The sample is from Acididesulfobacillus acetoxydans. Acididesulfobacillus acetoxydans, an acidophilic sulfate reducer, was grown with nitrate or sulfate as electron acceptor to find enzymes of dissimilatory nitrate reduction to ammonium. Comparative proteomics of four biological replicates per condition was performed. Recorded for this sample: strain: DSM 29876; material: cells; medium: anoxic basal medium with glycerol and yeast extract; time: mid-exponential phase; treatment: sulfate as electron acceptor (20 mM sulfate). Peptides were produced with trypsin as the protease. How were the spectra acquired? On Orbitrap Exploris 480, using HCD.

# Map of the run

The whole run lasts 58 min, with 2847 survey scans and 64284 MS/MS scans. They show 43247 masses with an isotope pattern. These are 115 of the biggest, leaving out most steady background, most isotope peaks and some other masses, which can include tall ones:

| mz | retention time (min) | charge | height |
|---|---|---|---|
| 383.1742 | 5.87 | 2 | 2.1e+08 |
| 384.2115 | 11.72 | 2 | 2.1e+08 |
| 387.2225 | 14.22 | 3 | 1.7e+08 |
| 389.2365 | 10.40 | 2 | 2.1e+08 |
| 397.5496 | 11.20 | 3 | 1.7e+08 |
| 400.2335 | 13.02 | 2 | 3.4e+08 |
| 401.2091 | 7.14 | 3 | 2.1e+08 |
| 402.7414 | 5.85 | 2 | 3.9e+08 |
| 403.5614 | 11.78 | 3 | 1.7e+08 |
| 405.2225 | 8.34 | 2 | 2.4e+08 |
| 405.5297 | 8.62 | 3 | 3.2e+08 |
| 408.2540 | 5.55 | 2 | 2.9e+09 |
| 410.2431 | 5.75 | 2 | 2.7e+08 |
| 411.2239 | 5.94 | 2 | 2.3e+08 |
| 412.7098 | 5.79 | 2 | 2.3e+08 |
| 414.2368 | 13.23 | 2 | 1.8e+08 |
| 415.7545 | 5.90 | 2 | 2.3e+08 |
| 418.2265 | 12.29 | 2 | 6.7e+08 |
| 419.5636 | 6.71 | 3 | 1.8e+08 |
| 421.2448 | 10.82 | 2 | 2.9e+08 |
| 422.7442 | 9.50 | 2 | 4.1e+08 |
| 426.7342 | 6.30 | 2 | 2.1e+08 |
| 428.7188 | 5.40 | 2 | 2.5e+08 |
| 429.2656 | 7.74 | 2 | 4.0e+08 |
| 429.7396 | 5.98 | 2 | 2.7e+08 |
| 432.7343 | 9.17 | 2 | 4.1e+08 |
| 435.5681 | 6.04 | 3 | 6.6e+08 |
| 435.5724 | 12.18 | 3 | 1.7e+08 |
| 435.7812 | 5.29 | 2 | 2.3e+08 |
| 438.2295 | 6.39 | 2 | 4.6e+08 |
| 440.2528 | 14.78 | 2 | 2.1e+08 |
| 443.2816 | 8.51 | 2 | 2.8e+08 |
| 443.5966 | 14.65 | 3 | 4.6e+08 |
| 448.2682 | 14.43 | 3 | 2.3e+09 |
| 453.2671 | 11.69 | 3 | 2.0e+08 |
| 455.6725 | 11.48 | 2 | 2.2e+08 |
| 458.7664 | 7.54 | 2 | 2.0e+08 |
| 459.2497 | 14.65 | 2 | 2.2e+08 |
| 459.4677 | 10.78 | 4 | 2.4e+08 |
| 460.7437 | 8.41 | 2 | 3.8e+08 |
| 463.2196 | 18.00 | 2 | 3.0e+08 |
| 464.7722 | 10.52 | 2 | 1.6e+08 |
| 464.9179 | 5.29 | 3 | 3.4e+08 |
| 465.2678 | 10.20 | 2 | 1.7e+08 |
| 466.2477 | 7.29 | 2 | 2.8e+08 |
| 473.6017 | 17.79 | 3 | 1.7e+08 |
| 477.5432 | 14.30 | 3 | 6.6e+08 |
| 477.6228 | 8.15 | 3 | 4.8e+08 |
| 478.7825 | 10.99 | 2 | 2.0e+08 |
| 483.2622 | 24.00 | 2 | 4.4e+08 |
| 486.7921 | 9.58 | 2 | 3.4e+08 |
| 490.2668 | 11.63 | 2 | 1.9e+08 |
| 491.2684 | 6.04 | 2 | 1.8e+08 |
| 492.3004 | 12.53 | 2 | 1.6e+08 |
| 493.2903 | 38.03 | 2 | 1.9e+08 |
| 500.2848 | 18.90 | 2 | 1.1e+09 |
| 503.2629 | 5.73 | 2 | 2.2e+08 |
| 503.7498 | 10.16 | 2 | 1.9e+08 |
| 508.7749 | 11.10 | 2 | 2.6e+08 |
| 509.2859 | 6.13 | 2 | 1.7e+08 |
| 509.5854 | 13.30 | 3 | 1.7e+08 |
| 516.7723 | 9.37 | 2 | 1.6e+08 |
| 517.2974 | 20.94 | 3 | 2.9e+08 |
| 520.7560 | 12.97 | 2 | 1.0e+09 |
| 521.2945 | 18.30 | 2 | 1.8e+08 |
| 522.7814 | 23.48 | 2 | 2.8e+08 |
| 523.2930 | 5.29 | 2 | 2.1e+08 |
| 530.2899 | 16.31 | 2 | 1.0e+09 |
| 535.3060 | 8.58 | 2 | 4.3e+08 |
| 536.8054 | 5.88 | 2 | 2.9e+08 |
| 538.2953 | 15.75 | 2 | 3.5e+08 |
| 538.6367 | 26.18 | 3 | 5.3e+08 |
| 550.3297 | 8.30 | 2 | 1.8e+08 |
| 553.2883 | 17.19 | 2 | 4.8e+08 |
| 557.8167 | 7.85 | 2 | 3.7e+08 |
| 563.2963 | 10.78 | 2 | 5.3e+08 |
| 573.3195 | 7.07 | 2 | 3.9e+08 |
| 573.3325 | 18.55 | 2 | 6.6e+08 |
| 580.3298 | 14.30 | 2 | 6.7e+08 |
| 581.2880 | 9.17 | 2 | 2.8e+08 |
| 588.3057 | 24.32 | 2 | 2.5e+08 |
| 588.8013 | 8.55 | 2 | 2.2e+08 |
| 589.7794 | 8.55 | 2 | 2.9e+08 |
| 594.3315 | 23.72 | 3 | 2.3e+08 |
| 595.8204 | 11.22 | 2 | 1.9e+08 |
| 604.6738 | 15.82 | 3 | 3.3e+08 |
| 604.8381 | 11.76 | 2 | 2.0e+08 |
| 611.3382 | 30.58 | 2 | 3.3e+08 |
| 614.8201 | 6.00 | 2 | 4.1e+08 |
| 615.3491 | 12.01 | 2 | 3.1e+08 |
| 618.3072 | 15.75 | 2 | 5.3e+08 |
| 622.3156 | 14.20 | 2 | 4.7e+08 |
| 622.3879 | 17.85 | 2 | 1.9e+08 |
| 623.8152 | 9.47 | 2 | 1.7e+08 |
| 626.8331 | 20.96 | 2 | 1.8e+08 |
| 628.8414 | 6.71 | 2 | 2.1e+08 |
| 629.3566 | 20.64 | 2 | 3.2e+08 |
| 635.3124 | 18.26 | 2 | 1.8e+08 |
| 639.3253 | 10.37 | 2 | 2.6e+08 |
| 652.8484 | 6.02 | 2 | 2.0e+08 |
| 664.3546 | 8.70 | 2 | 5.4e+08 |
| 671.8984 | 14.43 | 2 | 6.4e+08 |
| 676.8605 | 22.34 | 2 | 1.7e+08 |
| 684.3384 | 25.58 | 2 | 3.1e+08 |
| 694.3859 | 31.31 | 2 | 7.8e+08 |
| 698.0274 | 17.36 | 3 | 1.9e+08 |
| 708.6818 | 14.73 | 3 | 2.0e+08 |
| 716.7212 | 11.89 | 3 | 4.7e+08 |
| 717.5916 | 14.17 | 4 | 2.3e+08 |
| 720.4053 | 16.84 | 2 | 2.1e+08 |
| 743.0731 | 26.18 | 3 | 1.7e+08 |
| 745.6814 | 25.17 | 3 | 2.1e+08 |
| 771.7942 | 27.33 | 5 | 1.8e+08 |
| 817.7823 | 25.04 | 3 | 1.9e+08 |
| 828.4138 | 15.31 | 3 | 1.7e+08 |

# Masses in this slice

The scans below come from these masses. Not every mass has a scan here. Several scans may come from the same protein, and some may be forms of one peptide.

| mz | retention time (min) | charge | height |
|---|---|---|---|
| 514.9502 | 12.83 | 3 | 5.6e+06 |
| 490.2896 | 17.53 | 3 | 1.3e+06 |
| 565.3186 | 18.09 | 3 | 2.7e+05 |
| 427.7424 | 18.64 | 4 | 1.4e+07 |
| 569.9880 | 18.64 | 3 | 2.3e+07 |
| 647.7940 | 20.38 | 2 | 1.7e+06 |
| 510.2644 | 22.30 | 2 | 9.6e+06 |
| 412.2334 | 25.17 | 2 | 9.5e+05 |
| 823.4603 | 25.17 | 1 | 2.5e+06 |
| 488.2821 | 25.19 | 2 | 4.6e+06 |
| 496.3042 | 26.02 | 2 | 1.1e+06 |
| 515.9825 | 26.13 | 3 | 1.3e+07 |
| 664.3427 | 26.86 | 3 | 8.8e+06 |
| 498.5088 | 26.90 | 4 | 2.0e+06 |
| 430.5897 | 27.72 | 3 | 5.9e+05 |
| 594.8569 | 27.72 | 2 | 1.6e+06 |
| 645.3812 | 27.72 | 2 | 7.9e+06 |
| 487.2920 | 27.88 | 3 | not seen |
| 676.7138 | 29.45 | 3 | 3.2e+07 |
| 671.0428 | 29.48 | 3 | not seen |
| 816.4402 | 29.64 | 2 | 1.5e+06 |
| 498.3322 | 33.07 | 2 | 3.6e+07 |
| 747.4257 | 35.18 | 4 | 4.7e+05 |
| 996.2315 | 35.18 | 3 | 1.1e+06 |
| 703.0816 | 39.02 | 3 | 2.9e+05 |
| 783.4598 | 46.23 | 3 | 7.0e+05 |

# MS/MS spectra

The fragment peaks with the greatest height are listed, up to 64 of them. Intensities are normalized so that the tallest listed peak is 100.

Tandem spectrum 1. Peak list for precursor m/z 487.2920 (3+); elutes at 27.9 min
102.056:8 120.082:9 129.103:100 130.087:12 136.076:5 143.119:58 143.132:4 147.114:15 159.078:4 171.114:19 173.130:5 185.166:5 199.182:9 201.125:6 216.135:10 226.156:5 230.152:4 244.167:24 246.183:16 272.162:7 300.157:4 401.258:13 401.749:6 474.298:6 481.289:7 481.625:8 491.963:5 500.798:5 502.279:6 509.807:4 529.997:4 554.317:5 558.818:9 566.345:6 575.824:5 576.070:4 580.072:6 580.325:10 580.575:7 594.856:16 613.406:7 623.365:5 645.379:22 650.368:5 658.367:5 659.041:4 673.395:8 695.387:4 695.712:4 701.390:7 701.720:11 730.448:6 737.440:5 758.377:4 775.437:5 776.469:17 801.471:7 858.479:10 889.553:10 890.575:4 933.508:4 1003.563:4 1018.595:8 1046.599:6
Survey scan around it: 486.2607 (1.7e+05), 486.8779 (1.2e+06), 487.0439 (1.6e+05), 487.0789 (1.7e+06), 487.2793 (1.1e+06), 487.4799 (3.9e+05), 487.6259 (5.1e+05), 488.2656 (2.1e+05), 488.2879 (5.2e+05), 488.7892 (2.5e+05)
Peak assignments: 147.114: y1, 244.167: y2, 613.406: y5, 776.469: y6, 889.553: y7, 1018.595: y8, 509.807: y8^2, 566.345: y9^2, 594.856: y10^2, 645.379: y11^2, 171.114: b2, 272.162: b3, 129.103: y1-18, 130.087: y1-17, 226.156: y2-18, 500.798: y8-18^2, 143.119: a2, 481.289: parent-18^3, 300.157: internal-GLE, 102.056: E immonium, 136.076: Y immonium, 481.625: parent-18^3 M+1
Suggested sequence: GLTGLEIYKQLPK (99%)

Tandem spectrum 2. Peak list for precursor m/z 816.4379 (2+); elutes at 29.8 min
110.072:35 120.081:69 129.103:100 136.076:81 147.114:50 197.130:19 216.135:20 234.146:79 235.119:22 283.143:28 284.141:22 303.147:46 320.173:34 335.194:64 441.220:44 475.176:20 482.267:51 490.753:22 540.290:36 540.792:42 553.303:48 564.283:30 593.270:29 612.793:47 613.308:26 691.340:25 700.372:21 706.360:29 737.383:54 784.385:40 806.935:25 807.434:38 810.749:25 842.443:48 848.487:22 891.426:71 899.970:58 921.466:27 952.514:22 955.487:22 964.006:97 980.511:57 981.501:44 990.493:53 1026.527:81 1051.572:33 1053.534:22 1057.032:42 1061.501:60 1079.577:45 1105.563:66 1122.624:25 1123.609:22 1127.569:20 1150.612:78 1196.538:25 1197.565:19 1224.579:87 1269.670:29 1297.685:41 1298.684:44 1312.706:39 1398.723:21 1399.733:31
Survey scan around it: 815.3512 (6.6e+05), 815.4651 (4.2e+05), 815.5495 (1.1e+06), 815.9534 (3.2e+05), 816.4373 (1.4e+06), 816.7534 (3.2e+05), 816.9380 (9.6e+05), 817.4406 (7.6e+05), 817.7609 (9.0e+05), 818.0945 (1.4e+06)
Peak assignments: 147.114: y1, 234.146: y2, 335.194: y3, 482.267: y4, 553.303: y5, 848.487: y8, 1312.706: y12, 320.173: b2, 564.283: b4, 784.385: b6, 441.220: b7^2, 980.511: b8, 490.753: b8^2, 1079.577: b9, 540.290: b9^2, 1150.612: b10, 1297.685: b11, 1398.723: b12, 129.103: y1-18, 216.135: y2-18, 1051.572: y10-17, 303.147: b2-17, 691.340: b12-17^2, 952.514: a8, 807.434: parent-18^2, 197.130: internal-PV, 120.081: F immonium, 136.076: Y immonium, 540.792: b9^2 M+1, 1298.684: b11 M+1, 1399.733: b12 M+1
Suggested sequence: YRPFGYPVVAFTSK (99%)

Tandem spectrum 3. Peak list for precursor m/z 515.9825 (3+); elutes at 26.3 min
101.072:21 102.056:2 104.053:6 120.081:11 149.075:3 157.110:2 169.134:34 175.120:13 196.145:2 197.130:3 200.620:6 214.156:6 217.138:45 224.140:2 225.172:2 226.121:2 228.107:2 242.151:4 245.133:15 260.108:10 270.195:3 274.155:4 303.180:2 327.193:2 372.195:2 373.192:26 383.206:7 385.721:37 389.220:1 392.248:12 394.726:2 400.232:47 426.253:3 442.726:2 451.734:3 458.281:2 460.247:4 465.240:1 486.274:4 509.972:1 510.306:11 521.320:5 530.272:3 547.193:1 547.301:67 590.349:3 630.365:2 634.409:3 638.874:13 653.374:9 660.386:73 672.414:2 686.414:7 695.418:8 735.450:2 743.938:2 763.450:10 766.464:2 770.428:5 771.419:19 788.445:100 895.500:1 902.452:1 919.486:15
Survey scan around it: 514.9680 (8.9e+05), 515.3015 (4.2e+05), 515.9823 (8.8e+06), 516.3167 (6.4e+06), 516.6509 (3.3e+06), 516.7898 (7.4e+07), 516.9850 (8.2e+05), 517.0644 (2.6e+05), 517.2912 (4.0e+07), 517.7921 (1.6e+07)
Peak assignments: 175.120: y1, 392.248: y6^2, 590.349: y10^2, 638.874: y11^2, 426.253: y11^3, 695.418: y12^2, 270.195: b2, 521.320: b5, 634.409: b6, 763.450: b7, 686.414: b12^2, 157.110: y1-18, 653.374: y5-17, 327.193: y5-17^2, 766.464: y6-17, 895.500: y7-17, 630.365: y11-17^2, 224.140: b4-17^2, 509.972: parent-18^3, 510.306: parent-17^3, 102.056: E immonium
Suggested sequence: RLPPGLELPRLER (90%)
Apparently also in the isolation window: LMQIFPQR, charge 2, m/z 516.79; its peaks: 245.133: b2, 303.180: y2, 373.192: b3, 400.232: y3, 486.274: b4, 547.301: y4, 660.386: y5, 788.445: y6, 919.486: y7

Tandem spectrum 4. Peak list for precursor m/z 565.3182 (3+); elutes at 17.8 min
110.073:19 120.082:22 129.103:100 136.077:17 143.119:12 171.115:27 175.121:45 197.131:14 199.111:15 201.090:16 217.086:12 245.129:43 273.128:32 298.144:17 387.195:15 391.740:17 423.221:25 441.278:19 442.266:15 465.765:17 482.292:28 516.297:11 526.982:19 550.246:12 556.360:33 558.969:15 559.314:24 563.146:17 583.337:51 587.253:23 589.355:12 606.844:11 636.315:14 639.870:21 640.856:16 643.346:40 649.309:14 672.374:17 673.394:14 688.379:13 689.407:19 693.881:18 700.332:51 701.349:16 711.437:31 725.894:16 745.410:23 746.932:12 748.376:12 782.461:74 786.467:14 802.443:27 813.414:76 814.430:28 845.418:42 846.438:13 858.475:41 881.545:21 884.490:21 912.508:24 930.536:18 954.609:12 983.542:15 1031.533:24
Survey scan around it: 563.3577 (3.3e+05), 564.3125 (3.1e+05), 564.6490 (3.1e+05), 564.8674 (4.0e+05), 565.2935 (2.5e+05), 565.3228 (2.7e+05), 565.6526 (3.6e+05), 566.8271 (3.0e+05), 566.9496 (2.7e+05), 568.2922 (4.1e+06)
Peak assignments: 175.121: y1, 482.292: y4, 583.337: y5, 711.437: y6, 782.461: y7, 391.740: y7^2, 881.545: y8, 441.278: y8^2, 526.982: y14^3, 201.090: b3^2, 587.253: b5, 700.332: b6, 813.414: b7, 912.508: b8, 983.542: b9, 606.844: b11^2, 884.490: a8, 559.314: parent-18^3, 110.073: H immonium
Suggested sequence: DREDALLVAKTHGLR (99%)

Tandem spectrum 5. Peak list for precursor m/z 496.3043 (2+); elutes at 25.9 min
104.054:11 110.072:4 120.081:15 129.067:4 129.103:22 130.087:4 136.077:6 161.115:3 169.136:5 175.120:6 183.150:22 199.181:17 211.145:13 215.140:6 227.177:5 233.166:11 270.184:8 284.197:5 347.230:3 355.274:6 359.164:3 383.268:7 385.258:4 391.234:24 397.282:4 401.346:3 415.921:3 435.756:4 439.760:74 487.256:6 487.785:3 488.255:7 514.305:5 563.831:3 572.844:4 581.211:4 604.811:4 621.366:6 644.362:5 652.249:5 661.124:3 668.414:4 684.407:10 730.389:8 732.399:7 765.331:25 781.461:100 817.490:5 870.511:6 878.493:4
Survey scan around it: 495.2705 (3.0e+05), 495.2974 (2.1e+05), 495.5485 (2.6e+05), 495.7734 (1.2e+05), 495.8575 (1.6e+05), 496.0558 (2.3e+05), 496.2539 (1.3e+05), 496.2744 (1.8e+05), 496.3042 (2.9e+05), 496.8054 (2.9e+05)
Peak assignments: 175.120: y1, 385.258: y3, 514.305: y4, 684.407: y6, 781.461: y7, 391.234: y7^2, 439.760: y8^2, 211.145: b2, 817.490: b8, 183.150: a2, 487.785: parent-17^2
Suggested sequence: LPPGLELPR (99%)

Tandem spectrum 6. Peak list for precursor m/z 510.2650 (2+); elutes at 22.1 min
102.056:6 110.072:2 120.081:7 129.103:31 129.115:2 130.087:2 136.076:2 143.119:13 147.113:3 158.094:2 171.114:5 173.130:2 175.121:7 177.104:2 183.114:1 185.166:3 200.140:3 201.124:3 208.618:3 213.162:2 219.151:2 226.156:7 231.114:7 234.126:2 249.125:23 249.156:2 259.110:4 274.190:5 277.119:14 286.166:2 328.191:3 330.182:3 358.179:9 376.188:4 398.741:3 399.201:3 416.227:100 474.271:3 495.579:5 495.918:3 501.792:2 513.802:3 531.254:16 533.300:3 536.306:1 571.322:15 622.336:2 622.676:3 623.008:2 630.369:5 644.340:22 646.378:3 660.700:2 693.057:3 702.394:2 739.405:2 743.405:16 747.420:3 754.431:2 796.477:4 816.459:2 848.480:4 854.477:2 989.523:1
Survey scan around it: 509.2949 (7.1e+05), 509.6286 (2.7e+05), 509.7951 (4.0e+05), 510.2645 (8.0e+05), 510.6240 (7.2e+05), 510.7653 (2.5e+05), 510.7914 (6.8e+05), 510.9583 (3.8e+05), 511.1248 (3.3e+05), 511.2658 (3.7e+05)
Peak assignments: 175.121: y1, 416.227: y4, 208.618: y4^2, 531.254: y5, 644.340: y6, 743.405: y7, 277.119: b2, 376.188: b3, 158.094: y1-17, 399.201: y4-17, 259.110: b2-18, 358.179: b3-18, 102.056: a1, 249.125: a2, 185.166: internal-VL-28, 213.162: internal-VL, 328.191: internal-VLD, 120.081: F immonium, 129.115: R immonium
Suggested sequence: EFVLDPGSR (99%)

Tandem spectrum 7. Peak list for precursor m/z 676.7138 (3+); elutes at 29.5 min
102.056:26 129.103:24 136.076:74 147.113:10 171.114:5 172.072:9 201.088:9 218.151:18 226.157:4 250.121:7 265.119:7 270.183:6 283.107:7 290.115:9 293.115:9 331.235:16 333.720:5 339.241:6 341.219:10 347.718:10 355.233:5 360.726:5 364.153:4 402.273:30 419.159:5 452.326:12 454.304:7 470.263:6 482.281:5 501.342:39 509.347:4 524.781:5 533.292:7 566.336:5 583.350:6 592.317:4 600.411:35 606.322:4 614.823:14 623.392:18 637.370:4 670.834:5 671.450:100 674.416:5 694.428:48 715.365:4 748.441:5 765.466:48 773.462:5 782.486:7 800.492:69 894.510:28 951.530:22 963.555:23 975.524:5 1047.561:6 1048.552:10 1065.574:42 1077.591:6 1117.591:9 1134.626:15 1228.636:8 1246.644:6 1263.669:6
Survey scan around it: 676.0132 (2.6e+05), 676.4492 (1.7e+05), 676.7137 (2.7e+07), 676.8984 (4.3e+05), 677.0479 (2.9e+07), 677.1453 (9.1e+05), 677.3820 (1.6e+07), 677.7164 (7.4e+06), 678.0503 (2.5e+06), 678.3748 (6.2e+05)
Peak assignments: 147.113: y1, 218.151: y2, 331.235: y3, 402.273: y4, 501.342: y5, 600.411: y6, 671.450: y7, 800.492: y8, 963.555: y9, 482.281: y9^2, 1077.591: y10, 1134.626: y11, 1263.669: y12, 226.157: b2, 339.241: b3, 452.326: b4, 509.347: b5, 623.392: b6, 694.428: b7, 347.718: b7^2, 765.466: b8, 894.510: b9, 951.530: b10, 1065.574: b11, 533.292: b11^2, 1228.636: b12, 614.823: b12^2, 129.103: y1-18, 782.486: y8-18, 1117.591: y11-17, 1246.644: y12-17, 748.441: b8-17, 1047.561: b11-18, 1048.552: b11-17, 524.781: b11-17^2, 670.834: b13-17^2, 171.114: internal-LG, 172.072: internal-GN, 201.088: internal-AE, 265.119: internal-YE-28, 270.183: internal-AVV, 293.115: internal-YE, 341.219: internal-AVVA, 364.153: internal-YEA, 566.336: internal-PLLGNA, 102.056: E immonium, 136.076: Y immonium
Suggested sequence: KPLLGNAAEGNYEAVVALAK (99%)

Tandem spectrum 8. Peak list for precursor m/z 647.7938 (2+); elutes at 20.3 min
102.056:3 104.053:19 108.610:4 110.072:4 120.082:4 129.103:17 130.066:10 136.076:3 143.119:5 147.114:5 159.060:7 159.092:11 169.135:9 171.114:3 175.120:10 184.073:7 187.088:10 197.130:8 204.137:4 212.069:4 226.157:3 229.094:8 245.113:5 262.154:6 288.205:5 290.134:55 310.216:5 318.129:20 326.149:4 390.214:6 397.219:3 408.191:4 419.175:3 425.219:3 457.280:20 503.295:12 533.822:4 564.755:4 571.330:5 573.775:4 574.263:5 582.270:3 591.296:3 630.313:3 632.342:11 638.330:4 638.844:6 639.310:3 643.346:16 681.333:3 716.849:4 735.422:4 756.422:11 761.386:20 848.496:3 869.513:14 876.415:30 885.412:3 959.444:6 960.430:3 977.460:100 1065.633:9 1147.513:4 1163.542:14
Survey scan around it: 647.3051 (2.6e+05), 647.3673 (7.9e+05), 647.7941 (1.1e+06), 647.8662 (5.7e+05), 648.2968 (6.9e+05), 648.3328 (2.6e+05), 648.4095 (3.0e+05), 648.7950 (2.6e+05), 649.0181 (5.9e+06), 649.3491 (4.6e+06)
Peak assignments: 175.120: y1, 262.154: y2, 390.214: y3, 503.295: y4, 632.342: y5, 761.386: y6, 876.415: y7, 977.460: y8, 1163.542: y9, 582.270: y9^2, 318.129: b2, 419.175: b3, 959.444: y8-18, 960.430: y8-17, 290.134: a2, 102.056: E immonium, 104.053: M immonium, 159.092: W immonium
Suggested sequence: MWTDEEIQSR (99%)
Apparently also in the isolation window: NNPVLIGEPGVGK, charge 2, m/z 647.37; its peaks: 147.114: y1, 204.137: y2, 229.094: b2, 326.149: b3, 425.219: b4, 457.280: y5, 643.346: y7, 869.513: y9, 1065.633: y11

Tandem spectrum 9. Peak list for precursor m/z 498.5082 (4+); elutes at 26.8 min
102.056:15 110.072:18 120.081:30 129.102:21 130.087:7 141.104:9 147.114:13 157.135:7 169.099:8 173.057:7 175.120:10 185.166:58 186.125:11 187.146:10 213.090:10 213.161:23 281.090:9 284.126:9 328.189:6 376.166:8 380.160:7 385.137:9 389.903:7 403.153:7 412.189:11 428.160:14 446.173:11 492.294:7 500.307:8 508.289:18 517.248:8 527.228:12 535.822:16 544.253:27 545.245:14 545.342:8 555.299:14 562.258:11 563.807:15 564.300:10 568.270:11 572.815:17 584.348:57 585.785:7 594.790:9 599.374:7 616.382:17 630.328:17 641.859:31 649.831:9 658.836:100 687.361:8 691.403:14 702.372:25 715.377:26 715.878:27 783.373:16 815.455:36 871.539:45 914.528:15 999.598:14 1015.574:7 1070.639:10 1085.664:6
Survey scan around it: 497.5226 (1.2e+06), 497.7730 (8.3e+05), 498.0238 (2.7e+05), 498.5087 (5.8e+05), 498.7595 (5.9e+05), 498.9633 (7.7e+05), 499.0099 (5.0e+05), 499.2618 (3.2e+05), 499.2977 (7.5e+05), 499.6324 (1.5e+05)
Peak assignments: 147.114: y1, 555.299: y4, 702.372: y5, 815.455: y6, 914.528: y7, 1015.574: y8, 508.289: y8^2, 572.815: y9^2, 630.328: y10^2, 658.836: y11^2, 715.377: y12^2, 376.166: b4, 562.258: b6, 129.102: y1-18, 130.087: y1-17, 563.807: y9-18^2, 564.300: y9-17^2, 649.831: y11-18^2, 446.173: b5-17, 544.253: b6-18, 545.245: b6-17, 173.057: internal-GD, 102.056: E immonium, 110.072: H immonium, 120.081: F immonium, 715.878: y12^2 M+1
Suggested sequence: FGNGSVLGDETVLFRHDK (99%)
Apparently also in the isolation window: LVDPAQGVVAELKR, charge 3, m/z 498.96; its peaks: 175.120: y1, 213.161: b2, 328.189: b3, 545.342: y4, 616.382: y5, 871.539: y8, 999.598: y9, 1070.639: y10

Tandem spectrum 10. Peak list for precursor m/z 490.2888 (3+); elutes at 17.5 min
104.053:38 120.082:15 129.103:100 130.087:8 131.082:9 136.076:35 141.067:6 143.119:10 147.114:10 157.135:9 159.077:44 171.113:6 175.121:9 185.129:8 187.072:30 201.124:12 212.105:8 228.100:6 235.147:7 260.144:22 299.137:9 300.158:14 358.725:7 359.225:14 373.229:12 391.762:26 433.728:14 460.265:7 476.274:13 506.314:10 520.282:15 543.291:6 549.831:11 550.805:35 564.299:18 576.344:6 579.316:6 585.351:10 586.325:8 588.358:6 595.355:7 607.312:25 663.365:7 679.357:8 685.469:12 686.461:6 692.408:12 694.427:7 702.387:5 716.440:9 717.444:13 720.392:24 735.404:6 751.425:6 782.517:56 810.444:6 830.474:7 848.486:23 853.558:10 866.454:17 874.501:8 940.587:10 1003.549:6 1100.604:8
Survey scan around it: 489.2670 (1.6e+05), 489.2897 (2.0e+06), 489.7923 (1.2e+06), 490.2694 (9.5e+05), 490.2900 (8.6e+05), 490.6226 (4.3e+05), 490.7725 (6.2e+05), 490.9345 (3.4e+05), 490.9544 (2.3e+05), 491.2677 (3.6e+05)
Peak assignments: 147.114: y1, 685.469: y6, 782.517: y7, 391.762: y7^2, 853.558: y8, 940.587: y9, 506.314: y10^2, 549.831: y11^2, 585.351: y12^2, 187.072: b2, 300.158: b3, 129.103: y1-18, 130.087: y1-17, 576.344: y12-18^2, 159.077: a2
Suggested sequence: DALASASAPPIKSIK (99%)

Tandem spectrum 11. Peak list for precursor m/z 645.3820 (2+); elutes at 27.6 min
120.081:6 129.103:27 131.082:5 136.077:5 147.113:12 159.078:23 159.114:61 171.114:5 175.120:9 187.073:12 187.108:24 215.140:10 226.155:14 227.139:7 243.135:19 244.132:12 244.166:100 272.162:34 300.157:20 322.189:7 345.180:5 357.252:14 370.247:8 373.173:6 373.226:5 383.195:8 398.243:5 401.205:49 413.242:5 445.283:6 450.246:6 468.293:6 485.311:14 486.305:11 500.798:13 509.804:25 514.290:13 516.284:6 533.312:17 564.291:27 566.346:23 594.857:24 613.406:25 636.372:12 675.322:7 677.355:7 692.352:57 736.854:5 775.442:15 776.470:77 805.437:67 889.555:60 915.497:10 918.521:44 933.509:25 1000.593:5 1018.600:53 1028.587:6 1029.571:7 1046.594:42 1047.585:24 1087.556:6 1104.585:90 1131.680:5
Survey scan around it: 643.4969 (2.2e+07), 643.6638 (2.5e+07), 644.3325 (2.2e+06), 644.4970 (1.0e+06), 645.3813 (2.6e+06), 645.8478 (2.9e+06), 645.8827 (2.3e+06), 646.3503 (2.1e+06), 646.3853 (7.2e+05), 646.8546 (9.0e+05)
Against scan 1, this peptide measures about 170.10 Da lighter. The peaks in common include scan 1's y2, y5, y6, y7, y8, y8^2, y9^2 and y10^2.
Peak assignments: 147.113: y1, 244.166: y2, 357.252: y3, 485.311: y4, 613.406: y5, 776.470: y6, 889.555: y7, 445.283: y7^2, 1018.600: y8, 509.804: y8^2, 1131.680: y9, 566.346: y9^2, 594.857: y10^2, 159.078: b2, 272.162: b3, 401.205: b4, 514.290: b5, 677.355: b6, 933.509: b8, 1046.594: b9, 129.103: y1-18, 226.155: y2-18, 227.139: y2-17, 1000.593: y8-18, 500.798: y8-18^2, 383.195: b4-18, 915.497: b8-18, 1028.587: b9-18, 1029.571: b9-17, 131.082: a2, 636.372: parent-18^2, 171.114: internal-GL, 215.140: internal-LE-28, 243.135: internal-LE, 300.157: internal-GLE, 370.247: internal-KQL, 413.242: internal-GLEI, 533.312: internal-IYKQ, 136.077: Y immonium
Suggested sequence: TGLEIYKQLPK (99%)

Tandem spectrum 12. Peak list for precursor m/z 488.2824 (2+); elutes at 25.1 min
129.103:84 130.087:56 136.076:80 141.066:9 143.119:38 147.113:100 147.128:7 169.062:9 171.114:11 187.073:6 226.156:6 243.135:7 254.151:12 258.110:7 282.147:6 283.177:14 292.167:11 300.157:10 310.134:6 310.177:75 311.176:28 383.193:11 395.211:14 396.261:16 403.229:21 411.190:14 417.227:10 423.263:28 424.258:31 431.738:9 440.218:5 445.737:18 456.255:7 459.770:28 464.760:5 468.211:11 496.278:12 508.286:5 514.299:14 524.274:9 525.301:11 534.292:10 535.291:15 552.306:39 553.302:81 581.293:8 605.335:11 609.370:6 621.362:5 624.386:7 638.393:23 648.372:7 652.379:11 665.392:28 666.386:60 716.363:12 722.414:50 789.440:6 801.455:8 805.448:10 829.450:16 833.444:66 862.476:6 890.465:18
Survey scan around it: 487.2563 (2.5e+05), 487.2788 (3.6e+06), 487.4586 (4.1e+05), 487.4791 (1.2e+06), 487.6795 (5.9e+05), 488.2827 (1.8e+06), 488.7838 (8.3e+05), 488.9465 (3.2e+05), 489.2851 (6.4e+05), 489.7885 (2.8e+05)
Against scan 1, the neutral mass is about 484.30 Da lighter. The peaks in common include that scan's b2 and y1. Shifted by that mass, divided by the ion's charge: that scan's y11^2 to 403.229 (y7^2 here).
Peak assignments: 147.113: y1, 310.177: y2, 423.263: y3, 552.306: y4, 665.392: y5, 722.414: y6, 805.448: y7, 403.229: y7^2, 459.770: y8^2, 171.114: b2, 254.151: b3, 311.176: b4, 424.258: b5, 553.302: b6, 666.386: b7, 829.450: b8, 129.103: y1-18, 130.087: y1-17, 292.167: y2-18, 534.292: y4-18, 535.291: b6-18, 648.372: b7-18, 143.119: a2, 226.156: a3, 283.177: a4, 396.261: a5, 638.393: a7, 801.455: a8, 141.066: internal-T[Dehydrated]G, 243.135: internal-LE, 282.147: internal-GLE-18, 300.157: internal-GLE, 383.193: internal-T[Dehydrated]GLE, 136.076: Y immonium
Suggested sequence: GLT[Dehydrated]GLEIYK (90%)

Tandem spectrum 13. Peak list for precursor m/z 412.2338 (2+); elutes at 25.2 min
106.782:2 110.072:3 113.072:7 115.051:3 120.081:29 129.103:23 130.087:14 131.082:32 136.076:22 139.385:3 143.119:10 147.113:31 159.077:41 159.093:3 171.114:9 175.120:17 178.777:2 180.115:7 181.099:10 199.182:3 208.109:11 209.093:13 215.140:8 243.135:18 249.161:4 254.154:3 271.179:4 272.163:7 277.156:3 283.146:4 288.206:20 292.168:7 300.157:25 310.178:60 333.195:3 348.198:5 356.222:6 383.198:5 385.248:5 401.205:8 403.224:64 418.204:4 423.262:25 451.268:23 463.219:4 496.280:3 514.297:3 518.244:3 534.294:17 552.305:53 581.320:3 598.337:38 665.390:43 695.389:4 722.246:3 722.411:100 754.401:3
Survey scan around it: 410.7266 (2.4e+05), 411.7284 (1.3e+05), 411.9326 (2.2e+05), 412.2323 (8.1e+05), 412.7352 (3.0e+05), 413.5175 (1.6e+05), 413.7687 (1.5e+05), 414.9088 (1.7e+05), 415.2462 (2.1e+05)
Relative to scan 11, the neutral mass is about 466.30 Da lighter. The peaks in common include scan 11's b2, b3, b4 and y1. Moved by the same mass, divided by the ion's charge: scan 11's y6 to 310.178 (y2 here), y7 to 423.262 (y3 here), y8 to 552.305 (y4 here), y9 to 665.390 (y5 here), y9^2 to 333.195 (y5^2 here).
Peak assignments: 147.113: y1, 310.178: y2, 423.262: y3, 552.305: y4, 665.390: y5, 333.195: y5^2, 722.411: y6, 159.077: b2, 272.163: b3, 401.205: b4, 129.103: y1-18, 130.087: y1-17, 292.168: y2-18, 534.294: y4-18, 254.154: b3-18, 383.198: b4-18, 496.280: b5-18, 131.082: a2, 403.224: parent-18^2, 143.119: internal-GL-28, 171.114: internal-GL, 215.140: internal-LE-28, 243.135: internal-LE, 249.161: internal-IY-28, 277.156: internal-IY, 300.157: internal-GLE, 356.222: internal-LEI, 136.076: Y immonium
Suggested sequence: TGLEIYK (99%)

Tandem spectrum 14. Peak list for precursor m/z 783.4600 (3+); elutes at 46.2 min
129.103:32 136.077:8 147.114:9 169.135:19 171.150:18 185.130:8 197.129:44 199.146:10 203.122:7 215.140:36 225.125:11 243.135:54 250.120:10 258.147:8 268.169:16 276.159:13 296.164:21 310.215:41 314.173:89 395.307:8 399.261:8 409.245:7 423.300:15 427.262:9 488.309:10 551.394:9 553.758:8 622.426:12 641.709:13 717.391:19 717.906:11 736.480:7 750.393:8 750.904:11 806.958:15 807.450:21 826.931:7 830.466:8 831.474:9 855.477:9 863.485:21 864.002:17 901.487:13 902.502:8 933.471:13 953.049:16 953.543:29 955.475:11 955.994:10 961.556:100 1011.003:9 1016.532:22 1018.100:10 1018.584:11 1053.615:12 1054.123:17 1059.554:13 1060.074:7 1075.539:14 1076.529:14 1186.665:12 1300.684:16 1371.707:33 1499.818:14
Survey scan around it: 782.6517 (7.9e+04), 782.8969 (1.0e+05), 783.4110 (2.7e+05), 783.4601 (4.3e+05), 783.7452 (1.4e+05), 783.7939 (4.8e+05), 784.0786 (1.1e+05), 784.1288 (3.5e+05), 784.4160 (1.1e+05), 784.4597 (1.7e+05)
Peak assignments: 147.114: y1, 276.159: y2, 488.309: y4, 717.391: y6, 830.466: y7, 901.487: y8, 1016.532: y9, 1300.684: y12, 1371.707: y13, 1499.818: y14, 806.958: y15^2, 863.485: y16^2, 961.556: y18^2, 1018.100: y19^2, 1053.615: y20^2, 243.135: b2, 314.173: b3, 427.262: b4, 129.103: y1-18, 258.147: y2-18, 953.049: y18-17^2, 225.125: b2-18, 296.164: b3-18, 409.245: b4-18, 215.140: a2, 399.261: a4, 169.135: internal-PV-28, 185.130: internal-LA, 197.129: internal-PV, 310.215: internal-LPV, 423.300: internal-LPVI, 551.394: internal-PVILK, 953.543: y18-17^2 M+1, 1054.123: y20^2 M+1
Suggested sequence: ELALPVILKANGLDALNDLVEK (99%)

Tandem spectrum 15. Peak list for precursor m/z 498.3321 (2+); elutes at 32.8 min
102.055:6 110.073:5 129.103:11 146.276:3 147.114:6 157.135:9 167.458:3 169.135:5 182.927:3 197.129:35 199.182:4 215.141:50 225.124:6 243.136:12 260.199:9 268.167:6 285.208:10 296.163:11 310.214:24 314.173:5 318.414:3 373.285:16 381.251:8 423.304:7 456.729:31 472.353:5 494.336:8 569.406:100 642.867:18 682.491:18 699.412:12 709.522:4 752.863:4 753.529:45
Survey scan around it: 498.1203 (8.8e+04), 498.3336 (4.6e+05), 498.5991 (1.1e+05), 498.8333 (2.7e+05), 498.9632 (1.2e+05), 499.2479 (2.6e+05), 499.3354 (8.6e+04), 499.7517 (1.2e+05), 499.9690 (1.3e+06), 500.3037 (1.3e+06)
Against scan 14, this peptide measures about 1352.71 Da lighter. The peaks in common include that scan's b2, b3 and y1. Moved by the same mass, divided by the ion's charge: scan 14's y18^2 to 285.208 (y5^2 here).
Peak assignments: 147.114: y1, 260.199: y2, 373.285: y3, 472.353: y4, 569.406: y5, 285.208: y5^2, 682.491: y6, 753.529: y7, 243.136: b2, 314.173: b3, 129.103: y1-18, 225.124: b2-18, 296.163: b3-18, 102.055: a1, 215.141: a2, 169.135: internal-PV-28, 197.129: internal-PV, 310.214: internal-LPV, 381.251: internal-ALPV
Suggested sequence: ELALPVILK (99%)

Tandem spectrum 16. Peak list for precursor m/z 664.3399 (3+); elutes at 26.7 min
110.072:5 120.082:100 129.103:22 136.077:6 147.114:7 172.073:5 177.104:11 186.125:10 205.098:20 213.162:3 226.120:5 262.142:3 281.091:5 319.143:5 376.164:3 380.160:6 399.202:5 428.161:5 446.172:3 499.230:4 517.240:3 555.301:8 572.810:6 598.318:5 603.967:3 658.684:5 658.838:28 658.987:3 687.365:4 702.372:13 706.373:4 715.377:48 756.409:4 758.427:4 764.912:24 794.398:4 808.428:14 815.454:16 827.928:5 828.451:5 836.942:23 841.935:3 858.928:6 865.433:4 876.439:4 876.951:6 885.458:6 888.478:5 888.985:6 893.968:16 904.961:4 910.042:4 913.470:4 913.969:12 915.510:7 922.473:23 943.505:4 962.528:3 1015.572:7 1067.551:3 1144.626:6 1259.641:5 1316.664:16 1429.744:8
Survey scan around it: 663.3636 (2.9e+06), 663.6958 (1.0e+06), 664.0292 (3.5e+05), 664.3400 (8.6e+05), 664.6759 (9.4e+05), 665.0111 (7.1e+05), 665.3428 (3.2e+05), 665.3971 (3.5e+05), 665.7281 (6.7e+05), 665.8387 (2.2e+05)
The same neutral mass as scan 9, at another charge and at about the same time. Recurring here: scan 9's y1, y4, y5, y6, y8, y9^2, y11^2 and y12^2.
Peak assignments: 147.114: y1, 262.142: y2, 399.202: y3, 555.301: y4, 702.372: y5, 815.454: y6, 1015.572: y8, 1144.626: y9, 572.810: y9^2, 1259.641: y10, 1316.664: y11, 658.838: y11^2, 1429.744: y12, 715.377: y12^2, 764.912: y13^2, 808.428: y14^2, 836.942: y15^2, 893.968: y16^2, 922.473: y17^2, 205.098: b2, 319.143: b3, 376.164: b4, 865.433: b16^2, 129.103: y1-18, 706.373: y12-18^2, 756.409: y13-17^2, 827.928: y15-18^2, 885.458: y16-17^2, 913.470: y17-18^2, 913.969: y17-17^2, 446.172: b5-17, 177.104: a2, 172.073: internal-GN, 213.162: internal-VL, 110.072: H immonium, 120.082: F immonium
Suggested sequence: FGNGSVLGDETVLFRHDK (99%)

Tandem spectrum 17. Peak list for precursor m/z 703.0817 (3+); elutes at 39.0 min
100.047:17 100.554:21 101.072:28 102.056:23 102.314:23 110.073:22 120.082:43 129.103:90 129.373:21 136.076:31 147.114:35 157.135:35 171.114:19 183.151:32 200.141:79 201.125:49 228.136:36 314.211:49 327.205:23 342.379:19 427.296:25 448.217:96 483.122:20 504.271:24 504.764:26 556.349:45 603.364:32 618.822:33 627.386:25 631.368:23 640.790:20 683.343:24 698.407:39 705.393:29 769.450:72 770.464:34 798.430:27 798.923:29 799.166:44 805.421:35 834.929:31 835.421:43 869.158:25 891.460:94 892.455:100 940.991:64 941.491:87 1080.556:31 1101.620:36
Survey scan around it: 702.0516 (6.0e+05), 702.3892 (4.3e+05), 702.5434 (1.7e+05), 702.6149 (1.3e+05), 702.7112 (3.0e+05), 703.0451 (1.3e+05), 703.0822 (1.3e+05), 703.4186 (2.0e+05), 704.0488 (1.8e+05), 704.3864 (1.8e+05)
Peak assignments: 147.114: y1, 556.349: y6, 627.386: y7, 769.450: y9, 201.125: b2, 314.211: b3, 427.296: b4, 129.103: y1-18, 200.141: y2-18, 101.072: Q immonium
Suggested sequence: SLLLLSDNVAALQAAAPAVAAK (90%)

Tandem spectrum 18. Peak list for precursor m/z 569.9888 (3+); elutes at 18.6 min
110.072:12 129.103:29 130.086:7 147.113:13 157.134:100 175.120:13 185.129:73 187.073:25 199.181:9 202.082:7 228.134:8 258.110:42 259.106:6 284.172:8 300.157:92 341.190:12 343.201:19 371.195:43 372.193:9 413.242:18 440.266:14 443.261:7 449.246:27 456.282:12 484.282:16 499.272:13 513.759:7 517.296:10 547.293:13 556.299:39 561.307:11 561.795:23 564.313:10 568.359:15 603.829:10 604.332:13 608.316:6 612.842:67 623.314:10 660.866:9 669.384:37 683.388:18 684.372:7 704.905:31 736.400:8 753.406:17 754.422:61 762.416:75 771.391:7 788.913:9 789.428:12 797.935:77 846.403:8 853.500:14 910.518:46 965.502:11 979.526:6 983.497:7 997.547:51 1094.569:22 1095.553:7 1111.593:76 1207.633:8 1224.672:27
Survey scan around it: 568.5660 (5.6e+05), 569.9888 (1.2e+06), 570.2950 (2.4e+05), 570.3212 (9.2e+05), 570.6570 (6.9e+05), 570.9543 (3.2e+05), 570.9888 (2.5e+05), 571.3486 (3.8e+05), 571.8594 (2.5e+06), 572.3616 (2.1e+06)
Peak assignments: 147.113: y1, 284.172: y2, 440.266: y4, 568.359: y5, 683.388: y6, 754.422: y7, 853.500: y8, 910.518: y9, 997.547: y10, 499.272: y10^2, 1111.593: y11, 556.299: y11^2, 1224.672: y12, 612.842: y12^2, 669.384: y13^2, 704.905: y14^2, 762.416: y15^2, 797.935: y16^2, 185.129: b2, 300.157: b3, 371.195: b4, 484.282: b5, 129.103: y1-18, 130.086: y1-17, 1094.569: y11-17, 547.293: y11-18^2, 604.332: y12-17^2, 660.866: y13-17^2, 753.406: y15-18^2, 789.428: y16-17^2, 157.134: a2, 343.201: a4, 456.282: a5, 564.313: parent-17^3, 187.073: internal-AD, 202.082: internal-NS, 228.134: internal-LN, 258.110: internal-ADA, 259.106: internal-NSG, 413.242: internal-DALL, 110.072: H immonium
Suggested sequence: IADALLNSGVADKVGHK (99%)

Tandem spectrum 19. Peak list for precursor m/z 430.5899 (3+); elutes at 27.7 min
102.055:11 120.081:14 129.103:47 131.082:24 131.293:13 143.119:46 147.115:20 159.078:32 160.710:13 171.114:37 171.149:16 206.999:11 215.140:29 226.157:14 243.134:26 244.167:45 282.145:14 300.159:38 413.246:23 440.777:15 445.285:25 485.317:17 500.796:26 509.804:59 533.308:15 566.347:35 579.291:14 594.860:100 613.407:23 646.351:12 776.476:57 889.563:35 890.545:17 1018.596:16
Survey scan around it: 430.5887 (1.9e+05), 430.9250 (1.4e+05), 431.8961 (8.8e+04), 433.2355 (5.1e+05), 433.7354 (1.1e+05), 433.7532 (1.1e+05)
The same neutral mass as scan 11, at another charge and at about the same time. The peaks in common include that scan's y5, y6, y7, y7^2, y8, y8^2, y9^2 and y10^2.
Peak assignments: 147.115: y1, 244.167: y2, 485.317: y4, 613.407: y5, 776.476: y6, 889.563: y7, 445.285: y7^2, 1018.596: y8, 509.804: y8^2, 566.347: y9^2, 594.860: y10^2, 159.078: b2, 129.103: y1-18, 226.157: y2-18, 500.796: y8-18^2, 131.082: a2, 143.119: internal-GL-28, 171.114: internal-GL, 300.159: internal-GLE, 413.246: internal-GLEI, 102.055: E immonium
Suggested sequence: TGLEIYKQLPK (99%)

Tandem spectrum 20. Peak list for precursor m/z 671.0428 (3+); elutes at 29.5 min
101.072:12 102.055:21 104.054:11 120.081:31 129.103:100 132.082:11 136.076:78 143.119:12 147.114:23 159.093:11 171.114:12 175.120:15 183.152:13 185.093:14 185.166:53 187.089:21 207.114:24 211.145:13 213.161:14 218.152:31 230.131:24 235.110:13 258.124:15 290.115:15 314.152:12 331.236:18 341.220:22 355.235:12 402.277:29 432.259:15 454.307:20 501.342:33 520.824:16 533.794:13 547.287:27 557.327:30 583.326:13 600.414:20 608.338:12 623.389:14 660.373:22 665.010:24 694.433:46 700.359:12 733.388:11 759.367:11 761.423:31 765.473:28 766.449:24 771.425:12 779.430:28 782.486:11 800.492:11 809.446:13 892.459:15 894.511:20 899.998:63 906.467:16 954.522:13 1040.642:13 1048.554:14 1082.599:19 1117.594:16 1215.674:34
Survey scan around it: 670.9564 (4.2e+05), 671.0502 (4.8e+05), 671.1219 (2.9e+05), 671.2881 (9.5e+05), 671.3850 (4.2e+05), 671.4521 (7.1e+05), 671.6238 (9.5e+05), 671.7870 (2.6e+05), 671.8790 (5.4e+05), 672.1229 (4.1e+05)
Peak assignments: 147.114: y1, 218.152: y2, 331.236: y3, 402.277: y4, 501.342: y5, 600.414: y6, 800.492: y8, 1117.594: y11, 623.389: b6, 694.433: b7, 765.473: b8, 894.511: b9, 1048.554: b11, 129.103: y1-18, 782.486: y8-18, 341.220: internal-AVVA, 355.235: internal-VALA, 102.055: E immonium, 136.076: Y immonium
Suggested sequence: KPLLGNAAEGN[Ammonia-loss]YEAVVALAK (40%)

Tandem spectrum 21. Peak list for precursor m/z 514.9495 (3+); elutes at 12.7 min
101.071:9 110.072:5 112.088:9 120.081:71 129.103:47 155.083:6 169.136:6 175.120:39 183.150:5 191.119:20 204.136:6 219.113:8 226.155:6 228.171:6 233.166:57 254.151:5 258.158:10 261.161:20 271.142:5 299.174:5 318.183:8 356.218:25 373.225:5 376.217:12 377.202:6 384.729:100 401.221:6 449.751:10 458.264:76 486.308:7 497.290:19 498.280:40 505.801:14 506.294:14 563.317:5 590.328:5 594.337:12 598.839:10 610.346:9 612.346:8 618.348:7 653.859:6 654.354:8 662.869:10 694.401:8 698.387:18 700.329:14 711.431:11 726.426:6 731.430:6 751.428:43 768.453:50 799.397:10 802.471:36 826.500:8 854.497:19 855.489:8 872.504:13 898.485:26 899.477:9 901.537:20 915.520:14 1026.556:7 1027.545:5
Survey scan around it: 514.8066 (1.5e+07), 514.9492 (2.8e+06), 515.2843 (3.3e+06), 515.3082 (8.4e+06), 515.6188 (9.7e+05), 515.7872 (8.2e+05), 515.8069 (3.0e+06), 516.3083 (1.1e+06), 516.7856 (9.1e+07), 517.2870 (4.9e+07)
Peak assignments: 377.202: y3, 700.329: y6, 799.397: y7, 1026.556: y9, 563.317: y10^2, 598.839: y11^2, 662.869: y12^2, 698.387: y13^2, 219.113: b2, 129.103: y1-18, 590.328: y11-17^2, 653.859: y12-18^2, 654.354: y12-17^2, 726.426: b7-18, 506.294: b10-18^2, 191.119: a2, 271.142: internal-AQA, 299.174: internal-QAV, 101.071: Q immonium, 110.072: H immonium, 120.081: F immonium
Suggested sequence: FAQAVKVVADHTEK (99%)
Apparently also in the isolation window: IFGPVPSRR, charge 2, m/z 514.81; its peaks: 175.120: y1, 261.161: b2, 318.183: b3, 711.431: y6, 768.453: y7, 854.497: b8, 915.520: y8

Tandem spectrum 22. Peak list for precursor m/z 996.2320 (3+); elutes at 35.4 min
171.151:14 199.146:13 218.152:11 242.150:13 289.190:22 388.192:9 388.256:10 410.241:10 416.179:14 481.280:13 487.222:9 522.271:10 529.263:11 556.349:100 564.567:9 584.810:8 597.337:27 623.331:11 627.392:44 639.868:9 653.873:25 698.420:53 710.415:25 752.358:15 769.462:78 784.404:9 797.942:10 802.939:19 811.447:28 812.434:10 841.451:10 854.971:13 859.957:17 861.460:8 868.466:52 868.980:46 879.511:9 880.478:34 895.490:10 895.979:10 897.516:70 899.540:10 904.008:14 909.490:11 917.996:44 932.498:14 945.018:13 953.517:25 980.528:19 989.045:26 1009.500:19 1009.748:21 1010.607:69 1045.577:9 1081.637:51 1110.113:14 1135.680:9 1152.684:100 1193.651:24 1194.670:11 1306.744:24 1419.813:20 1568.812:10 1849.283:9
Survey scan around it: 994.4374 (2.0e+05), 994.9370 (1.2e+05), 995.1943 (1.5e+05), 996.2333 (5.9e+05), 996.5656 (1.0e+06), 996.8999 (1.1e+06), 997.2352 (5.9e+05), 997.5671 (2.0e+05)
Relative to scan 17, the neutral mass is about 879.45 Da heavier. Shared peaks include that scan's y6, y7 and y9. Shifted by that mass: scan 17's b3 to 1193.651 (b11 here), b4 to 1306.744 (b12 here).
Peak assignments: 218.152: y2, 289.190: y3, 388.256: y4, 556.349: y6, 627.392: y7, 698.420: y8, 769.462: y9, 897.516: y10, 1010.607: y11, 1081.637: y12, 1152.684: y13, 199.146: b2, 522.271: b5, 752.358: b7, 1193.651: b11, 597.337: b11^2, 1306.744: b12, 653.873: b12^2, 1419.813: b13, 710.415: b13^2, 811.447: b15^2, 868.466: b16^2, 917.996: b17^2, 953.517: b18^2, 989.045: b19^2, 1045.577: b20^2, 880.478: y10-17, 802.939: b15-17^2, 859.957: b16-17^2, 909.490: b17-17^2, 945.018: b18-17^2, 980.528: b19-17^2, 171.151: a2, 242.150: internal-LQ, 410.241: internal-PAVAA, 416.179: internal-SDNV
Suggested sequence: VVADHTEKSLLLLSDNVAALQAAAPAVAAK (99%)

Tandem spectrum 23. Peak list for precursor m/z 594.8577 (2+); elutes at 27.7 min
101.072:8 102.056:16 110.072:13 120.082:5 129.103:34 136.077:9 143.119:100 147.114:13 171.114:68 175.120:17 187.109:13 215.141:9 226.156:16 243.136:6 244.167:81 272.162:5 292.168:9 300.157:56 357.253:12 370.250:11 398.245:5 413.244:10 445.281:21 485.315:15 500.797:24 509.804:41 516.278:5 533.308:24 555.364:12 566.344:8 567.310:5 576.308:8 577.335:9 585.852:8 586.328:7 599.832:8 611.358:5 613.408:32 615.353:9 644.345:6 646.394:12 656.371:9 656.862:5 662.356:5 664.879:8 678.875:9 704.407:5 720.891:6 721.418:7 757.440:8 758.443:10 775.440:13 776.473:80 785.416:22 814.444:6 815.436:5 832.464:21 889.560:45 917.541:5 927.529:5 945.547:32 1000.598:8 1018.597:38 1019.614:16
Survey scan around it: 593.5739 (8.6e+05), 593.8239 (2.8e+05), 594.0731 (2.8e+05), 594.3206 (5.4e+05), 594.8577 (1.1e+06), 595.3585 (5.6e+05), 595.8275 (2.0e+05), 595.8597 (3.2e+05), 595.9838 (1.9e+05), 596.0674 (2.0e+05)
Against scan 19, this peptide measures about 101.05 Da lighter. The two peak together, so the shorter may have broken off the longer in the ion source. Shared peaks include that scan's y4, y5, y6, y7, y7^2, y8, y8^2 and y9^2.
Peak assignments: 147.114: y1, 244.167: y2, 357.253: y3, 485.315: y4, 613.408: y5, 776.473: y6, 889.560: y7, 445.281: y7^2, 1018.597: y8, 509.804: y8^2, 566.344: y9^2, 171.114: b2, 300.157: b3, 413.244: b4, 576.308: b5, 704.407: b6, 832.464: b7, 945.547: b8, 129.103: y1-18, 226.156: y2-18, 1000.598: y8-18, 500.797: y8-18^2, 814.444: b7-18, 815.436: b7-17, 927.529: b8-18, 143.119: a2, 272.162: a3, 585.852: parent-18^2, 215.141: internal-LE-28, 243.136: internal-LE, 292.168: internal-YK, 370.250: internal-KQL, 533.308: internal-IYKQ, 101.072: Q immonium, 102.056: E immonium, 136.077: Y immonium
Suggested sequence: GLEIYKQLPK (99%)

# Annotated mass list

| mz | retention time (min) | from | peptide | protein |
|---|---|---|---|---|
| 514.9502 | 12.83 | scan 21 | FAQAVKVVADHTEK | CO dehydrogenase/acetyl-CoA synthase delta subunit, TIM barrel (A0A8S0VXF1) |
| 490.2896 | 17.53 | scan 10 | DALASASAPPIKSIK | CO dehydrogenase/acetyl-CoA synthase delta subunit, TIM barrel (A0A8S0VXF1) |
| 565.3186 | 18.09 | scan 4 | DREDALLVAKTHGLR | nadE |
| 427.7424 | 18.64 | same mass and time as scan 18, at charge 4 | IADALLNSGVADKVGHK | CO dehydrogenase/acetyl-CoA synthase delta subunit, TIM barrel (A0A8S0VXF1) |
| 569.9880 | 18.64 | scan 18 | IADALLNSGVADKVGHK | CO dehydrogenase/acetyl-CoA synthase delta subunit, TIM barrel (A0A8S0VXF1) |
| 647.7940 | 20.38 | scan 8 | MWTDEEIQSR | nadE |
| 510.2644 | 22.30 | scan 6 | EFVLDPGSR | CO dehydrogenase/acetyl-CoA synthase delta subunit, TIM barrel (A0A8S0VXF1) |
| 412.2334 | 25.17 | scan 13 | TGLEIYK | CO dehydrogenase/acetyl-CoA synthase delta subunit, TIM barrel (A0A8S0VXF1) |
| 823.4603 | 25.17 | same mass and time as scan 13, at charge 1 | TGLEIYK | CO dehydrogenase/acetyl-CoA synthase delta subunit, TIM barrel (A0A8S0VXF1) |
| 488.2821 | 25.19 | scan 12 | GLT[Dehydrated]GLEIYK | CO dehydrogenase/acetyl-CoA synthase delta subunit, TIM barrel (A0A8S0VXF1) |
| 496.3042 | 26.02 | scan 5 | LPPGLELPR | nadE |
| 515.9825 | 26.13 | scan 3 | RLPPGLELPRLER | nadE |
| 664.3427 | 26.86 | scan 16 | FGNGSVLGDETVLFRHDK | CO dehydrogenase/acetyl-CoA synthase delta subunit, TIM barrel (A0A8S0VXF1) |
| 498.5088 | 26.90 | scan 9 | FGNGSVLGDETVLFRHDK | CO dehydrogenase/acetyl-CoA synthase delta subunit, TIM barrel (A0A8S0VXF1) |
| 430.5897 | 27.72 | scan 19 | TGLEIYKQLPK | CO dehydrogenase/acetyl-CoA synthase delta subunit, TIM barrel (A0A8S0VXF1) |
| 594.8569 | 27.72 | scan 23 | GLEIYKQLPK | CO dehydrogenase/acetyl-CoA synthase delta subunit, TIM barrel (A0A8S0VXF1) |
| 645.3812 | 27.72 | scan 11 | TGLEIYKQLPK | CO dehydrogenase/acetyl-CoA synthase delta subunit, TIM barrel (A0A8S0VXF1) |
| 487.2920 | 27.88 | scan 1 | GLTGLEIYKQLPK | CO dehydrogenase/acetyl-CoA synthase delta subunit, TIM barrel (A0A8S0VXF1) |
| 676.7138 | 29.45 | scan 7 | KPLLGNAAEGNYEAVVALAK | CO dehydrogenase/acetyl-CoA synthase delta subunit, TIM barrel (A0A8S0VXF1) |
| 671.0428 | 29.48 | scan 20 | KPLLGNAAEGN[Ammonia-loss]YEAVVALAK (only a guess) | CO dehydrogenase/acetyl-CoA synthase delta subunit, TIM barrel (A0A8S0VXF1), if the peptide is right |
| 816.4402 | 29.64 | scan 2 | YRPFGYPVVAFTSK | CO dehydrogenase/acetyl-CoA synthase delta subunit, TIM barrel (A0A8S0VXF1) |
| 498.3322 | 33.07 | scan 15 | ELALPVILK | CO dehydrogenase/acetyl-CoA synthase delta subunit, TIM barrel (A0A8S0VXF1) |
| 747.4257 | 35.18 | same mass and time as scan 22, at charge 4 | VVADHTEKSLLLLSDNVAALQAAAPAVAAK | CO dehydrogenase/acetyl-CoA synthase delta subunit, TIM barrel (A0A8S0VXF1) |
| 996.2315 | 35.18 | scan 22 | VVADHTEKSLLLLSDNVAALQAAAPAVAAK | CO dehydrogenase/acetyl-CoA synthase delta subunit, TIM barrel (A0A8S0VXF1) |
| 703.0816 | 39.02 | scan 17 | SLLLLSDNVAALQAAAPAVAAK | CO dehydrogenase/acetyl-CoA synthase delta subunit, TIM barrel (A0A8S0VXF1) |
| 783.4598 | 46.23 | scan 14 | ELALPVILKANGLDALNDLVEK | CO dehydrogenase/acetyl-CoA synthase delta subunit, TIM barrel (A0A8S0VXF1) |

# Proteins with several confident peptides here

- Scans 1, 2, 6, 7, 9, 10, 11, 12, 13, 14, 15, 16, 17, 18, 19, 21, 22 and 23: 16 peptides of CO dehydrogenase/acetyl-CoA synthase delta subunit, TIM barrel (DEACI_1303, A0A8S0VXF1). These scans cover residues 2-14, 51-83, 140-217, 225-233, 254-267 and 384-400 of its 443 residues. Scan 20 may belong here too.
- Scans 3, 4, 5 and 8: 4 peptides of NH(3)-dependent NAD(+) synthetase (nadE, A0A8S0XAR9). These scans cover residues 1-10, 68-82 and 243-255 of its 257 residues.